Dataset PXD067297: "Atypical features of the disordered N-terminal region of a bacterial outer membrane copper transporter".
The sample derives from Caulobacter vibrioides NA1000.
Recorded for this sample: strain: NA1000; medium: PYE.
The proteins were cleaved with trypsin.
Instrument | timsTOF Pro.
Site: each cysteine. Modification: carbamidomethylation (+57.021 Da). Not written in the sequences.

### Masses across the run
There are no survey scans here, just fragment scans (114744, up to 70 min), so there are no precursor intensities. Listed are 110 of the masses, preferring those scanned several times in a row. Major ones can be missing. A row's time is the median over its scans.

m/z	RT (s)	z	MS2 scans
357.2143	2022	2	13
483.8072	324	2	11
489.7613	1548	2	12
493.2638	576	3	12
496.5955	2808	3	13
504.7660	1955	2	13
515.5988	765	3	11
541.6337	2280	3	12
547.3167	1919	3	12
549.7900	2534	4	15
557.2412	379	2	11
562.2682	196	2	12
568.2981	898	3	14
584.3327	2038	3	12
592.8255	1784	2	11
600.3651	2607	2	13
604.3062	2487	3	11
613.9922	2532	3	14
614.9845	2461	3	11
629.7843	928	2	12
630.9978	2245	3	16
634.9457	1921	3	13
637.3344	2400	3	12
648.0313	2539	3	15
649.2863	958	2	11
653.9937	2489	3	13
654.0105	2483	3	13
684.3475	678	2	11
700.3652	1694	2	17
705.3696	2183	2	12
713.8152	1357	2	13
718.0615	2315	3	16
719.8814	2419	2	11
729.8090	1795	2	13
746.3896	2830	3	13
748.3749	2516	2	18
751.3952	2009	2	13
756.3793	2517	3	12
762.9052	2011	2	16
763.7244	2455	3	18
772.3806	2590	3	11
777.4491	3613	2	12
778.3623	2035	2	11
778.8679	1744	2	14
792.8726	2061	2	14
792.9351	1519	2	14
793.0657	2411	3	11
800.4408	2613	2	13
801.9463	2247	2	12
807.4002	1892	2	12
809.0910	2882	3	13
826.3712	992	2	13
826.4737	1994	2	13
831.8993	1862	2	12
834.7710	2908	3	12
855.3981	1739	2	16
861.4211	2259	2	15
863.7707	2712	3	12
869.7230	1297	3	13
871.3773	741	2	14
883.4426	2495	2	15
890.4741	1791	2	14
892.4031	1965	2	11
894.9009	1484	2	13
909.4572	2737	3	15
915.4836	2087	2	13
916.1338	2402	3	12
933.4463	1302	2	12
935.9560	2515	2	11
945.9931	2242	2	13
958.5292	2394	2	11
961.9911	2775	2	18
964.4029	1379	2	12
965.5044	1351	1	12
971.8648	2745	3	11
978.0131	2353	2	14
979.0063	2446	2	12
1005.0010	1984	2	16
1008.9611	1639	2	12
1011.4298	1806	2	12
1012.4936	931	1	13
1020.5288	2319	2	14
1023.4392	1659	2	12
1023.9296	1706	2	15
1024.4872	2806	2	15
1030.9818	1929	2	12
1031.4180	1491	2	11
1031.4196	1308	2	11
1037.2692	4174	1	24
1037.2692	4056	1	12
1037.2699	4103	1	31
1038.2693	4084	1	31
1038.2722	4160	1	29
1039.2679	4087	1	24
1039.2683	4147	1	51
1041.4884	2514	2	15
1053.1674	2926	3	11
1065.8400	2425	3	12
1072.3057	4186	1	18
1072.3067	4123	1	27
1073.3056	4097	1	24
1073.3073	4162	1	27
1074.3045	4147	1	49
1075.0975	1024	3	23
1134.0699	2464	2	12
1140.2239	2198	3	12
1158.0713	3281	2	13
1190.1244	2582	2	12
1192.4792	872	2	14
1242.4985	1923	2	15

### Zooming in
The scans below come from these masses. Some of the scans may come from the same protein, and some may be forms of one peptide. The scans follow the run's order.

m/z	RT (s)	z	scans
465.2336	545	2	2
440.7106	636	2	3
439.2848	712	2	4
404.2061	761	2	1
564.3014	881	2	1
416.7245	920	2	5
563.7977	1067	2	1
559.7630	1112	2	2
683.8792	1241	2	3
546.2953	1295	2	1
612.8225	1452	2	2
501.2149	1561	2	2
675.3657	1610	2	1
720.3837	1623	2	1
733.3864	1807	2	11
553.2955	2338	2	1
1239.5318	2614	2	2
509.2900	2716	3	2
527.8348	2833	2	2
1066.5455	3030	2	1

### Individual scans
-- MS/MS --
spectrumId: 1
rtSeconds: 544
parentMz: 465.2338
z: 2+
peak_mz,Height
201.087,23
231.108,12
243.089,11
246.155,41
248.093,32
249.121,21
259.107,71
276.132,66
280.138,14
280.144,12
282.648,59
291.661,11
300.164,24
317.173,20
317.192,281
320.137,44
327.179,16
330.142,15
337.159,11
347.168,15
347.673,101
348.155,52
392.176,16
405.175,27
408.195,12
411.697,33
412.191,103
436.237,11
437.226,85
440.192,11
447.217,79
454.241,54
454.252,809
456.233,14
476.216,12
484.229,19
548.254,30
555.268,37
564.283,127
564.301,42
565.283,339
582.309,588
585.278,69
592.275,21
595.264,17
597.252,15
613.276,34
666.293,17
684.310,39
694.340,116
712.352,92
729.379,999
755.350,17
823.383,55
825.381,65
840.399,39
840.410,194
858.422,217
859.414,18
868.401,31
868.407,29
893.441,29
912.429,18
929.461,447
Proposed peptide: AEFQHAAR
How sure: 99%
From: Cytochrome cbb3 oxidase, subunit ccoQ (ccoQ, A0A0H3C7E7)
Fragment annotation:
  246.155 y2
  317.192 y3
  454.252 y4
  582.309 y5
  291.661 y5^2+
  729.379 y6
  858.422 y7
  201.087 b2
  348.155 b3
  476.216 b4
  613.276 b5
  684.310 b6
  755.350 b7
  300.164 y3-NH3
  437.226 y4-NH3
  565.283 y5-NH3
  712.352 y6-NH3
  840.410 y7-H2O
  330.142 b3-H2O
  595.264 b5-H2O
  666.293 b6-H2O
  585.278 a5
  456.233 p-H2O^2+
  929.461 p
  276.132 FQ internal
  280.138 HAA internal
  337.159 QHA internal
  405.175 EFQ internal
  484.229 FQHA internal

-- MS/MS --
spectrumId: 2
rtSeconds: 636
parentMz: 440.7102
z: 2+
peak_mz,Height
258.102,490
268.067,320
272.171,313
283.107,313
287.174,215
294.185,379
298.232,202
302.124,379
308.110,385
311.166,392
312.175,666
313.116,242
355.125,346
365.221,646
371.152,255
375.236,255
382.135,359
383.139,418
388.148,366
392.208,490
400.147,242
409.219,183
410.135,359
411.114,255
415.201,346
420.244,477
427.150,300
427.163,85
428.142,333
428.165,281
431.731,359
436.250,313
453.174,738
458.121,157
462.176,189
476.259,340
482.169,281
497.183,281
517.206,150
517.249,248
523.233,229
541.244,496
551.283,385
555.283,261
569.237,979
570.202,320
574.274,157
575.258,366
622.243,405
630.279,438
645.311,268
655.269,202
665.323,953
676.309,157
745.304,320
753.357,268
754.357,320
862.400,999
Proposed peptide: no reliable match

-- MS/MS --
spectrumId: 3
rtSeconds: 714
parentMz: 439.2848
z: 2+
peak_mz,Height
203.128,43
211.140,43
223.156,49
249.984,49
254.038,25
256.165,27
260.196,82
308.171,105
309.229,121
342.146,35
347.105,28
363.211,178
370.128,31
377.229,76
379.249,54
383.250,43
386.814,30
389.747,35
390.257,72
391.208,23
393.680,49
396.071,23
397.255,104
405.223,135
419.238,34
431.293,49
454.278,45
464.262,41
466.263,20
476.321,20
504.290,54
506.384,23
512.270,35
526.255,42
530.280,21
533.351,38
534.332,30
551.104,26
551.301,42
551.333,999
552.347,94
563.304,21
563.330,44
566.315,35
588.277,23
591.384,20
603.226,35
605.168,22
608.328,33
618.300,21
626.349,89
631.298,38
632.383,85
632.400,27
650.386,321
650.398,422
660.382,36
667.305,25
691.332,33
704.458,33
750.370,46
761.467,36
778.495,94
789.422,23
Proposed peptide: VKVPGHIK
How sure: 99%
From: thioredoxin-dependent peroxiredoxin (CCNA_01947, A0A0H3CAR2)
Fragment annotation:
  260.196 y2
  397.255 y3
  454.278 y4
  551.333 y5
  650.398 y6
  778.495 y7
  389.747 y7^2+
  761.467 y7-NH3
  211.140 b2-NH3
  309.229 b3-H2O
  308.171 GHI internal
  391.208 VPGH internal
  405.223 PGHI internal

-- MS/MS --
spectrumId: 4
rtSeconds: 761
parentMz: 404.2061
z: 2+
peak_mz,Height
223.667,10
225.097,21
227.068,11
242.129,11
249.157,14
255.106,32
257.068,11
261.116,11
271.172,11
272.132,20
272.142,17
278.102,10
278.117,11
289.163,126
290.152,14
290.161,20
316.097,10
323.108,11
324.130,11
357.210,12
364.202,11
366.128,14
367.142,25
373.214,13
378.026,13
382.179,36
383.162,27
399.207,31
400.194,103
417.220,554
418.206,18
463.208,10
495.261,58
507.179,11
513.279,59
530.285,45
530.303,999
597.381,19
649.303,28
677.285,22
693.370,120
Proposed peptide: GGYLQNR
How sure: 90%
From: Phosphate-binding protein (CCNA_01583, A0A0H3C9T4)
Fragment annotation:
  289.163 y2
  417.220 y3
  530.303 y4
  693.370 y5
  278.117 b3
  272.132 y2-NH3
  400.194 y3-NH3
  513.279 y4-NH3

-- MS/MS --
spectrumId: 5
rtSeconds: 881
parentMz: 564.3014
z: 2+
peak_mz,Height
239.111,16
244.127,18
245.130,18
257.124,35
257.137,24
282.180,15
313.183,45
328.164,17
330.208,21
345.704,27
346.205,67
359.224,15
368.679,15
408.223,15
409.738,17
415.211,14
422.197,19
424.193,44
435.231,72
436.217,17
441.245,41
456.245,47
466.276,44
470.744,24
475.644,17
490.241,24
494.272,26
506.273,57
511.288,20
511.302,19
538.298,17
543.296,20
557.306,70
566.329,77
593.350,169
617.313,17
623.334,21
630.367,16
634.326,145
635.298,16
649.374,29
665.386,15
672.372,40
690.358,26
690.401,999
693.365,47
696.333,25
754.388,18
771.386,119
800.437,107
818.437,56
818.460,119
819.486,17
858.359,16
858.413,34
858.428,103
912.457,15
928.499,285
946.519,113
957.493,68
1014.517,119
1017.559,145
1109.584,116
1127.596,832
Proposed peptide: LGVSHQAPYR
How sure: 99%
From: TetR-family transcriptional regulator (CCNA_02424, A0A0H3C918)
Fragment annotation:
  435.231 y3
  506.273 y4
  634.326 y5
  771.386 y6
  858.428 y7
  957.493 y8
  1014.517 y9
  494.272 b5
  693.365 b7
  617.313 y5-NH3
  470.744 y8-NH3^2+
  466.276 a5
  1127.596 p

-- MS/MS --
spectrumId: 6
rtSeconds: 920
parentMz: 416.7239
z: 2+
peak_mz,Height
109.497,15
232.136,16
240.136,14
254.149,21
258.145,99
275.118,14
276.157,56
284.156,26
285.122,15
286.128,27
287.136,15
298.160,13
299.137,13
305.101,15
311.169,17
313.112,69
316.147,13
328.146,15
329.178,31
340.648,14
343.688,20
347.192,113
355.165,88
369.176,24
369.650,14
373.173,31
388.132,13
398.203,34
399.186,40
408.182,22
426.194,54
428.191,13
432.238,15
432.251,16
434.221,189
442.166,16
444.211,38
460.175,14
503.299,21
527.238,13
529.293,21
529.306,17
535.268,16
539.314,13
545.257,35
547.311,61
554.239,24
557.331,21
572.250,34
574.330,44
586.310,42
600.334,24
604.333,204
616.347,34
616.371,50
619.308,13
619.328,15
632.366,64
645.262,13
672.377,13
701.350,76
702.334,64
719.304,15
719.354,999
Proposed peptide: no confident match

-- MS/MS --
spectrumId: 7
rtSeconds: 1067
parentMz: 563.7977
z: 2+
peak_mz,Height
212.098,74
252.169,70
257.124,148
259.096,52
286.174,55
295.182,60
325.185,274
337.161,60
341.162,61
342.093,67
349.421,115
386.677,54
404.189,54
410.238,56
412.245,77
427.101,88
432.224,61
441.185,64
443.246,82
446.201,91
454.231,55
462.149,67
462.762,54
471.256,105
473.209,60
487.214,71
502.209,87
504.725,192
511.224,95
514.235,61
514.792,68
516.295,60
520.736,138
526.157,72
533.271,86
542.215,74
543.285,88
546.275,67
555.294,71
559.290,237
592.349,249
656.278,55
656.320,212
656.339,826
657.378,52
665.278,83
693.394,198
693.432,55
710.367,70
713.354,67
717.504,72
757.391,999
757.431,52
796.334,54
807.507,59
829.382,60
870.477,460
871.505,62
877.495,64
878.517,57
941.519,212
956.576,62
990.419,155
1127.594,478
Proposed peptide: ANALTPM[Oxidation]PAPK
How sure: 99%
From: Phosphate-binding protein (CCNA_01583, A0A0H3C9T4)
Fragment annotation:
  559.290 y5
  656.339 y6
  757.391 y7
  870.477 y8
  941.519 y9
  257.124 b3
  471.256 b5
  592.349 y6-CH4SO
  693.394 y7-CH4SO
  454.231 b5-NH3
  286.174 ALT internal

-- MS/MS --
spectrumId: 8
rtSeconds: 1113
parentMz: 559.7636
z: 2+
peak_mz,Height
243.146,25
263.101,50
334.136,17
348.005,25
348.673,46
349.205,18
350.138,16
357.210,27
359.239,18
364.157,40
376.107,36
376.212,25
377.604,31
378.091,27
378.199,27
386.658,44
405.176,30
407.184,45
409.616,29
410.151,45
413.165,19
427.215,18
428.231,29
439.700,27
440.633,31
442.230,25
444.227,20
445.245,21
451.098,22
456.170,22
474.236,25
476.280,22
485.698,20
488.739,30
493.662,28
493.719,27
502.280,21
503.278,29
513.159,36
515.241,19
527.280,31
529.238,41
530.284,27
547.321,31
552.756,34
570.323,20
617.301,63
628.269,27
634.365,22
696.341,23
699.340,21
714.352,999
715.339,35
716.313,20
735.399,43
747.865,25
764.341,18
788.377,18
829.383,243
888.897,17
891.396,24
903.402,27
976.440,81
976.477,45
Proposed peptide: AAFDPDGAAQR
How sure: 95%
From: Protein FlbE (flbE, Q04953)
Fragment annotation:
  445.245 y4
  502.280 y5
  617.301 y6
  714.352 y7
  829.383 y8
  976.440 y9
  405.176 b4
  428.231 y4-NH3
  696.341 y7-H2O
  348.673 y7-H2O^2+
  515.241 y10-H2O^2+
  263.101 FD internal

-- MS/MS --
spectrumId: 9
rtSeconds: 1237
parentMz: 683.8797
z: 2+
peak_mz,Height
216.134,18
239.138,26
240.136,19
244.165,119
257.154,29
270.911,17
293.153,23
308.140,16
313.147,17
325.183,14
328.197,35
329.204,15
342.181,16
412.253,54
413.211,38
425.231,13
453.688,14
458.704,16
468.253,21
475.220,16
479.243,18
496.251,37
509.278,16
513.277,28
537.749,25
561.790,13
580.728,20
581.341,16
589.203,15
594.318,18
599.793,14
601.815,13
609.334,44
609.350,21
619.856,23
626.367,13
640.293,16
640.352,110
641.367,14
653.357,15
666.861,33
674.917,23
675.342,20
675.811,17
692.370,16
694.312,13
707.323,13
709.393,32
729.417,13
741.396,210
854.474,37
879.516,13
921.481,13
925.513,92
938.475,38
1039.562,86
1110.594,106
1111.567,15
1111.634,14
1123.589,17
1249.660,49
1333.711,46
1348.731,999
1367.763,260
Proposed peptide: QKANALTPMPAPK
How sure: 99%
From: Phosphate-binding protein (CCNA_01583, A0A0H3C9T4)
Fragment annotation:
  244.165 y2
  412.253 y4
  640.352 y6
  741.396 y7
  854.474 y8
  925.513 y9
  1039.562 y10
  1110.594 y11
  619.856 y12^2+
  328.197 b3
  513.277 b5
  626.367 b6
  1123.589 b11
  240.136 b2-NH3
  496.251 b5-NH3
  609.334 b6-NH3
  709.393 b7-H2O
  938.475 b9-NH3
  601.815 b12-H2O^2+

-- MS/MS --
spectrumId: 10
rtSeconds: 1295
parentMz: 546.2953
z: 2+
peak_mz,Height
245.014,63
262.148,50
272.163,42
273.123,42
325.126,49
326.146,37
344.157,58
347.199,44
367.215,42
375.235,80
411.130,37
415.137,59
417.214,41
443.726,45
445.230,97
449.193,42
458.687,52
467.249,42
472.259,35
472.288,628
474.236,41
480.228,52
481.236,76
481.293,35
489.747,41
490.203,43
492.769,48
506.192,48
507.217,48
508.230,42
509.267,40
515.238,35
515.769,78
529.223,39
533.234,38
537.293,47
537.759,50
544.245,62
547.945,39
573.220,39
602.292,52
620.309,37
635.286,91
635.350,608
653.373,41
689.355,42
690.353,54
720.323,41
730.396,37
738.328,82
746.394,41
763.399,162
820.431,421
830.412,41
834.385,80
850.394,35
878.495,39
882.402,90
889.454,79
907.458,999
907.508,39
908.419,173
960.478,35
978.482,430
Proposed peptide: IASGQYPLSR
How sure: 99%
From: Phosphate-binding protein (CCNA_01583, A0A0H3C9T4)
Fragment annotation:
  262.148 y2
  375.235 y3
  472.288 y4
  635.350 y5
  763.399 y6
  820.431 y7
  907.458 y8
  978.482 y9
  489.747 y9^2+
  272.163 b3
  620.309 b6
  746.394 y6-NH3
  889.454 y8-H2O
  445.230 y8-H2O^2+
  960.478 y9-H2O
  481.236 y9-NH3^2+
  602.292 b6-H2O
  537.293 p-H2O^2+
  344.157 ASGQ internal

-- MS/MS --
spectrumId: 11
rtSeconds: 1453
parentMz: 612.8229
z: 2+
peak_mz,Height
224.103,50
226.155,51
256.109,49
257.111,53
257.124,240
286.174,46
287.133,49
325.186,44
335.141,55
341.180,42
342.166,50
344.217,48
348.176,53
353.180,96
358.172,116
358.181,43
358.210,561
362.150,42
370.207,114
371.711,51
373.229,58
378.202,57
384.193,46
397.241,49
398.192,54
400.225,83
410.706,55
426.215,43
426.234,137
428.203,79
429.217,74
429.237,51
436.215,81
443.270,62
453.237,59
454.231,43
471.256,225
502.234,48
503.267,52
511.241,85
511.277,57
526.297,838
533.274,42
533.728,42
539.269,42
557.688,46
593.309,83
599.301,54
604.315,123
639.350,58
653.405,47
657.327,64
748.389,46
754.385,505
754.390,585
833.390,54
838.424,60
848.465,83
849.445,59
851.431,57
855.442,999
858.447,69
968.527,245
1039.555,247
Relative to scan 7, the neutral mass is about 98.05 Da heavier. Shared peaks include scan 7's b3 and b5. Moved by the same mass: scan 7's y5 to 657.327 (y6 here), y6 to 754.390 (y7 here), y7 to 855.442 (y8 here), y8 to 968.527 (y9 here), y9 to 1039.555 (y10 here).
Proposed peptide: ANALTPMPAPKN
How sure: 99%
From: Phosphate-binding protein (CCNA_01583, A0A0H3C9T4)
Fragment annotation:
  358.210 y3
  429.237 y4
  526.297 y5
  657.327 y6
  754.390 y7
  855.442 y8
  968.527 y9
  1039.555 y10
  257.124 b3
  370.207 b4
  471.256 b5
  341.180 y3-NH3
  838.424 y8-NH3
  511.277 y10-H2O^2+
  353.180 b4-NH3
  453.237 b5-H2O
  454.231 b5-NH3
  604.315 p-NH3^2+
  226.155 PK internal
  286.174 ALT internal

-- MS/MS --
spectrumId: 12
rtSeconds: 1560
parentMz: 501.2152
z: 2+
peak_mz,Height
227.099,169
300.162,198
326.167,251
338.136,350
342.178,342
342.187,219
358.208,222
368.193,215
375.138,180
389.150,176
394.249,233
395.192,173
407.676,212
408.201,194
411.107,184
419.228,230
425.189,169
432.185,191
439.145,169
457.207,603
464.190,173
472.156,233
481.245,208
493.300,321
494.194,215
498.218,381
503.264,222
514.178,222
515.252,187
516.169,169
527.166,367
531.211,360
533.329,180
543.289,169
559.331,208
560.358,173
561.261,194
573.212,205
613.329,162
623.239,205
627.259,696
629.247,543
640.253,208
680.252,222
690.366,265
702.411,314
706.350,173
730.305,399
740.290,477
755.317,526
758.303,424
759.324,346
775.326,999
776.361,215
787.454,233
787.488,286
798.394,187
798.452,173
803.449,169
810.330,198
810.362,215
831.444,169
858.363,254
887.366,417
Proposed peptide: MPLDDGEQP
How sure: 90%
From: Cytochrome cbb3 oxidase, subunit ccoQ (ccoQ, A0A0H3C7E7)
Fragment annotation:
  342.187 b3
  457.207 b4
  629.247 b6
  758.303 b7
  227.099 y2-NH3
  755.317 y7-H2O
  740.290 b7-H2O
  730.305 a7

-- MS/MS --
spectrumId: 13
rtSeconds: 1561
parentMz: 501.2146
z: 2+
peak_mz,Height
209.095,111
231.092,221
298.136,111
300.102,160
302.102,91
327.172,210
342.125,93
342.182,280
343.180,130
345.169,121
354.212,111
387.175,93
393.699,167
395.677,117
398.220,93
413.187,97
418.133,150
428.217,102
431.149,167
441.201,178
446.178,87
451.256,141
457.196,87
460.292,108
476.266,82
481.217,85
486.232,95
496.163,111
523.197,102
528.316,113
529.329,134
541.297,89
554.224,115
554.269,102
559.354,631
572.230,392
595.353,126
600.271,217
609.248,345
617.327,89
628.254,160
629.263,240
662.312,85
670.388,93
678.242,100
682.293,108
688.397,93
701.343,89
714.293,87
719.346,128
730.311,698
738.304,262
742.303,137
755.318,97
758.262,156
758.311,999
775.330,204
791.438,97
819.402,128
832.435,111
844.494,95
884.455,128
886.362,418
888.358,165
Proposed peptide: MPLDDGEQP
How sure: 95%
From: Cytochrome cbb3 oxidase, subunit ccoQ (ccoQ, A0A0H3C7E7)
Fragment annotation:
  342.182 b3
  572.230 b5
  629.263 b6
  758.311 b7
  886.362 b8
  755.318 y7-H2O
  554.224 b5-H2O
  730.311 a7
  441.201 PLDD internal

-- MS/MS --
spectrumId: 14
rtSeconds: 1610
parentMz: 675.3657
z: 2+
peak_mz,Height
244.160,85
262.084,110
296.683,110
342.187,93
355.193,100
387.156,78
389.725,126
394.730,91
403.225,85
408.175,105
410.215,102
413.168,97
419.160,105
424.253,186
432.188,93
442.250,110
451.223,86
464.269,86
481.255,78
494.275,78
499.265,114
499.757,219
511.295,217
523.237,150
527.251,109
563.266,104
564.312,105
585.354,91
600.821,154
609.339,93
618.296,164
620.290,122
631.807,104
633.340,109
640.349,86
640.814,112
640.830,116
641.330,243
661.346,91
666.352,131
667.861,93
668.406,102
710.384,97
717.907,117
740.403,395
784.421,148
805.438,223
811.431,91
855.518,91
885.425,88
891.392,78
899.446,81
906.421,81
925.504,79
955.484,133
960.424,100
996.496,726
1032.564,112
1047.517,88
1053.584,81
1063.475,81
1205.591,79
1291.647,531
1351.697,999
Against scan 9, the neutral mass is about 17.03 Da lighter. Recurring here: that scan's y6 and y9. Shifted by that mass: scan 9's b6 to 609.339.
Proposed peptide: [Gln->pyro-Glu]-QKANALTPMPAPK
How sure: 90%
From: Phosphate-binding protein (CCNA_01583, A0A0H3C9T4)
Fragment annotation:
  640.349 y6
  925.504 y9
  609.339 b6
  710.384 b7
  666.352 p-H2O^2+

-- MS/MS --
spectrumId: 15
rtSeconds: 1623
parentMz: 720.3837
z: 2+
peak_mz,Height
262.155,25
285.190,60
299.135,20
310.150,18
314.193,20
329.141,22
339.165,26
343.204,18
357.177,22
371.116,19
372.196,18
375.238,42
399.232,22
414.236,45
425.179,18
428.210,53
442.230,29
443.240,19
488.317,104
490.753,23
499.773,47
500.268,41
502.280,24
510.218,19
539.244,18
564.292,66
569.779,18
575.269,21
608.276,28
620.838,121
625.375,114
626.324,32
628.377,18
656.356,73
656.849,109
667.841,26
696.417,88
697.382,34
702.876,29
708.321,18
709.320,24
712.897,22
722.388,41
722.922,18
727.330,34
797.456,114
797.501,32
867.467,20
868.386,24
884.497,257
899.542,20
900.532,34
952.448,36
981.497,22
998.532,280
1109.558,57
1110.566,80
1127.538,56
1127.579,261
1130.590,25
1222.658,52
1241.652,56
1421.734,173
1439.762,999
Proposed peptide: GAAIENSTAHLLSR
How sure: 99%
From: TetR-family transcriptional regulator (CCNA_02424, A0A0H3C918)
Fragment annotation:
  262.155 y2
  375.238 y3
  488.317 y4
  625.375 y5
  696.417 y6
  797.456 y7
  399.232 y7^2+
  884.497 y8
  998.532 y9
  499.773 y9^2+
  1127.579 y10
  564.292 y10^2+
  620.838 y11^2+
  656.356 y12^2+
  442.230 b5
  952.448 b10
  867.467 y8-NH3
  981.497 y9-NH3
  1109.558 y10-H2O
  1110.566 y10-NH3
  1222.658 y11-H2O
  539.244 b6-NH3
  727.330 b8-NH3
  414.236 a5
  1439.762 p
  310.150 TAH internal
  339.165 IEN-H2O internal
  357.177 IEN internal

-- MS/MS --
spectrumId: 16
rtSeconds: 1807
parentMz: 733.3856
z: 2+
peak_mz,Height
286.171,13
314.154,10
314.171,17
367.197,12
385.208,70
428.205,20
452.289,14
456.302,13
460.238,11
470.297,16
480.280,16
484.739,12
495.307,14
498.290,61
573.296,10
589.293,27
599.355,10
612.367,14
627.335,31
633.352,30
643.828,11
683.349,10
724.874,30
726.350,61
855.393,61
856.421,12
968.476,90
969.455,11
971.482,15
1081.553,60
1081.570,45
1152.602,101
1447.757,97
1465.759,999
Proposed peptide: EALAIIEHEGVER
How sure: 99%
From: TetR-family transcriptional regulator (CCNA_02424, A0A0H3C918)
Fragment annotation:
  589.293 y5
  726.350 y6
  855.393 y7
  428.205 y7^2+
  968.476 y8
  484.739 y8^2+
  1081.570 y9
  1152.602 y10
  633.352 y11^2+
  314.171 b3
  385.208 b4
  498.290 b5
  367.197 b4-H2O
  480.280 b5-H2O
  286.171 a3
  470.297 a5
  724.874 p-NH3^2+
  1465.759 p

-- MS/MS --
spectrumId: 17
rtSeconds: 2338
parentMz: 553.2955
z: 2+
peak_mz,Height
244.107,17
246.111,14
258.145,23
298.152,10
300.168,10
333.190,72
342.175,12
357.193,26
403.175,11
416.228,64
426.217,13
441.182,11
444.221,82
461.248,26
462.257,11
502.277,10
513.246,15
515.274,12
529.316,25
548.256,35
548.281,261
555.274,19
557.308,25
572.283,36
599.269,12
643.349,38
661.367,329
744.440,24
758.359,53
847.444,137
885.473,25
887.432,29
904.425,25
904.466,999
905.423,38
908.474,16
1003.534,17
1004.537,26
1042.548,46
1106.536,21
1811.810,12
Proposed peptide: TVGWISQWK with an M+1 precursor
How sure: 90%
From: Citrate synthase (CCNA_01983, A0A0H3C985)
Fragment annotation:
  333.190 y2
  461.248 y3
  548.281 y4
  661.367 y5
  847.444 y6
  904.466 y7
  1003.534 y8
  502.277 y8^2+
  258.145 b3
  444.221 b4
  557.308 b5
  643.349 y5-H2O
  887.432 y7-NH3
  426.217 b4-H2O
  416.228 a4
  529.316 a5
  244.107 GW internal
  300.168 WI internal
  357.193 GWI internal
  1004.537 y8 M+1

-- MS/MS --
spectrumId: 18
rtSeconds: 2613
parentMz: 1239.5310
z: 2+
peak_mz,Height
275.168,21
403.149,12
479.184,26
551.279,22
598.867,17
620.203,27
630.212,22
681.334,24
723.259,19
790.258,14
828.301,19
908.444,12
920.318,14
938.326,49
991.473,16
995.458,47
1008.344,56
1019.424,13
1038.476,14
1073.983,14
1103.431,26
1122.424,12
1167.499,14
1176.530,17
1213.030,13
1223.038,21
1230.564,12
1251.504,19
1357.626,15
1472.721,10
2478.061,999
Proposed peptide: DDTAGCTSEALQFSSEVEEFQK
How sure: 90%
From: thioredoxin-dependent peroxiredoxin (CCNA_01947, A0A0H3CAR2)
Fragment annotation:
  275.168 y2
  551.279 y4
  908.444 y7
  995.458 y8
  1357.626 y11
  1038.476 y18^2+
  1073.983 y19^2+
  403.149 b4
  620.203 b6
  1008.344 b10
  790.258 b8-H2O
  1103.431 b11-H2O
  2478.061 p

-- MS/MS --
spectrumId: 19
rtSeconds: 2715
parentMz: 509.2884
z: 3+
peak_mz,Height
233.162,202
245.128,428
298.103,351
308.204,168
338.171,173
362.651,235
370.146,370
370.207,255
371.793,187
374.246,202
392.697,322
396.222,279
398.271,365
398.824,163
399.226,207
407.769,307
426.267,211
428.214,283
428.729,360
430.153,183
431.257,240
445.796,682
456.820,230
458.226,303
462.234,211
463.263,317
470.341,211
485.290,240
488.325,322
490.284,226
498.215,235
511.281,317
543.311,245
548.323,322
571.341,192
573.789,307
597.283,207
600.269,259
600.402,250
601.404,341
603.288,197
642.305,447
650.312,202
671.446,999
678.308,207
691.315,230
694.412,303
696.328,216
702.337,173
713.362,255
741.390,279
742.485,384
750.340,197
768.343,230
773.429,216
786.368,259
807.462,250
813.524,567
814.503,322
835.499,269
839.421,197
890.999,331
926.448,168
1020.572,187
Proposed peptide: INEGEVAAAALLVGAK
How sure: 90%
From: Surface protein (CCNA_00134, A0A0H3C2U8)
Fragment annotation:
  374.246 y4
  600.402 y6
  671.446 y7
  742.485 y8
  813.524 y9
  642.305 b6
  926.448 b10
  548.323 y12-NH3^2+
  696.328 b7-NH3

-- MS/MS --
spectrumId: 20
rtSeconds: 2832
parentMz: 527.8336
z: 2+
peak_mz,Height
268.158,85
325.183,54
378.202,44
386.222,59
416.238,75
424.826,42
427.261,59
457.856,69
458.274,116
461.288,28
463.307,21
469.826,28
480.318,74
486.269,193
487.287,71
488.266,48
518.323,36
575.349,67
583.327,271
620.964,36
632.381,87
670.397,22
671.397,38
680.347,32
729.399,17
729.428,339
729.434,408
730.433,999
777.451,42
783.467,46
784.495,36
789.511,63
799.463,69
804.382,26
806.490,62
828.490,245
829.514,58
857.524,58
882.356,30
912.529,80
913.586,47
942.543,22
Proposed peptide: LIVPGLFAPK
How sure: 90%
From: TonB-dependent receptor (CCNA_03549, A0A0H3CBV8)
Fragment annotation:
  575.349 y5
  632.381 y6
  729.428 y7
  828.490 y8
  480.318 b5

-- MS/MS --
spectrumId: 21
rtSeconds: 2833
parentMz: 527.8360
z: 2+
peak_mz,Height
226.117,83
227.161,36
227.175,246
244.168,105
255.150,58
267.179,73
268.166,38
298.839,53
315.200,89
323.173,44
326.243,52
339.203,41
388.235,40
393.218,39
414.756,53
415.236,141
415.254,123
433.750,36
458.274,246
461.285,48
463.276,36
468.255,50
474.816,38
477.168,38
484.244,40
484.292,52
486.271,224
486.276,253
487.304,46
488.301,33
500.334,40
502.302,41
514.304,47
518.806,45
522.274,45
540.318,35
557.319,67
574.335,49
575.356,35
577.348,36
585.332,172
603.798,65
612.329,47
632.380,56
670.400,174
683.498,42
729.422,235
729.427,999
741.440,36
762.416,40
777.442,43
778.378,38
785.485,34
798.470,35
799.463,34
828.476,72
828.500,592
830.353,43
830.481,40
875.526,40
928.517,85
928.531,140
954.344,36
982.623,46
Same precursor as scan 20 and at about the same time. The peaks in common include that scan's y5, y6, y7 and y8.
Proposed peptide: LIVPGLFAPK
How sure: 99%
From: TonB-dependent receptor (CCNA_03549, A0A0H3CBV8)
Fragment annotation:
  244.168 y2
  315.200 y3
  575.356 y5
  632.380 y6
  729.427 y7
  828.500 y8
  414.756 y8^2+
  227.175 b2
  326.243 b3
  268.166 PGL internal
  415.236 PGLF internal
  486.271 PGLFA internal

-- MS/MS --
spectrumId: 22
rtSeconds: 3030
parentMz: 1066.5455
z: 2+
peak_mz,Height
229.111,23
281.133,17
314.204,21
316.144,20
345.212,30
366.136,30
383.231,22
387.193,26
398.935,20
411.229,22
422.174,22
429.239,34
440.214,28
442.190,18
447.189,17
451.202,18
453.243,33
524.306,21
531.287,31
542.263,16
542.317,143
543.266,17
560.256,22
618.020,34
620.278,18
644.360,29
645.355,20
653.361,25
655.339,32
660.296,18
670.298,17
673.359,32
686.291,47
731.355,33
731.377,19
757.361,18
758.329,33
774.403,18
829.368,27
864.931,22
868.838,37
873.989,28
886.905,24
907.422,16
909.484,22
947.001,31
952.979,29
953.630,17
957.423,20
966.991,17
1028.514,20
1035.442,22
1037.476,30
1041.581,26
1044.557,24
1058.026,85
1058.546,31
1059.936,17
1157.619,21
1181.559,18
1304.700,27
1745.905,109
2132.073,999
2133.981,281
Proposed peptide: EVSAPDSAAFLGLTEADLTPK
How sure: 90%
From: diguanylate cyclase (dgcA, A0A0H3CCZ8)
Fragment annotation:
  345.212 y3
  644.360 y6
  1044.557 y10
  1157.619 y11
  1304.700 y12
  1745.905 y17
  387.193 b4
  686.291 b7
  864.931 y17-NH3^2+
  957.423 b10-H2O
  1058.026 p-NH3^2+
  2132.073 p

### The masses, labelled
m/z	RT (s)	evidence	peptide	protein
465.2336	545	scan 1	AEFQHAAR	ccoQ
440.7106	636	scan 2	unlabelled	-
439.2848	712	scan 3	VKVPGHIK	thioredoxin-dependent peroxiredoxin (A0A0H3CAR2)
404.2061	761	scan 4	GGYLQNR	Phosphate-binding protein (A0A0H3C9T4)
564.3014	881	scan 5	LGVSHQAPYR	TetR-family transcriptional regulator (A0A0H3C918)
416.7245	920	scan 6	unlabelled	-
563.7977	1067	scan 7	ANALTPM[Oxidation]PAPK	Phosphate-binding protein (A0A0H3C9T4)
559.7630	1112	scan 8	AAFDPDGAAQR	flbE
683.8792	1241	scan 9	QKANALTPMPAPK	Phosphate-binding protein (A0A0H3C9T4)
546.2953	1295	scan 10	IASGQYPLSR	Phosphate-binding protein (A0A0H3C9T4)
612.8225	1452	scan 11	ANALTPMPAPKN	Phosphate-binding protein (A0A0H3C9T4)
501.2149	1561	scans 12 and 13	MPLDDGEQP	ccoQ
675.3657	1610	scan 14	[Gln->pyro-Glu]-QKANALTPMPAPK	Phosphate-binding protein (A0A0H3C9T4)
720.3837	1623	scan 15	GAAIENSTAHLLSR	TetR-family transcriptional regulator (A0A0H3C918)
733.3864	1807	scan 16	EALAIIEHEGVER	TetR-family transcriptional regulator (A0A0H3C918)
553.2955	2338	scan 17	TVGWISQWK with an M+1 precursor	Citrate synthase (A0A0H3C985)
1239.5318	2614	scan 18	DDTAGCTSEALQFSSEVEEFQK	thioredoxin-dependent peroxiredoxin (A0A0H3CAR2)
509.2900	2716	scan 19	INEGEVAAAALLVGAK	Surface protein (A0A0H3C2U8)
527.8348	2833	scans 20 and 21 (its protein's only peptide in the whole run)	LIVPGLFAPK	TonB-dependent receptor (A0A0H3CBV8) (rests on one peptide)
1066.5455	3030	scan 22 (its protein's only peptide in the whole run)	EVSAPDSAAFLGLTEADLTPK	dgcA (rests on one peptide)

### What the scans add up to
- Scans 1, 12 and 13: 2 peptides of Cytochrome cbb3 oxidase, subunit ccoQ (ccoQ, A0A0H3C7E7). These scans cover residues 39-55 of its 55 residues.
- Scans 3 and 18: 2 peptides of thioredoxin-dependent peroxiredoxin (CCNA_01947, A0A0H3CAR2). These scans cover residues 38-59 and 136-143 of its 153 residues.
- Scans 4, 7, 9, 10, 11 and 14: 5 peptides of Phosphate-binding protein (CCNA_01583, A0A0H3C9T4). These scans cover residues 270-279, 312-318 and 333-346 of its 346 residues.
- Scans 5, 15 and 16: 3 peptides of TetR-family transcriptional regulator (CCNA_02424, A0A0H3C918). These scans cover residues 15-27, 37-46 and 179-192 of its 199 residues.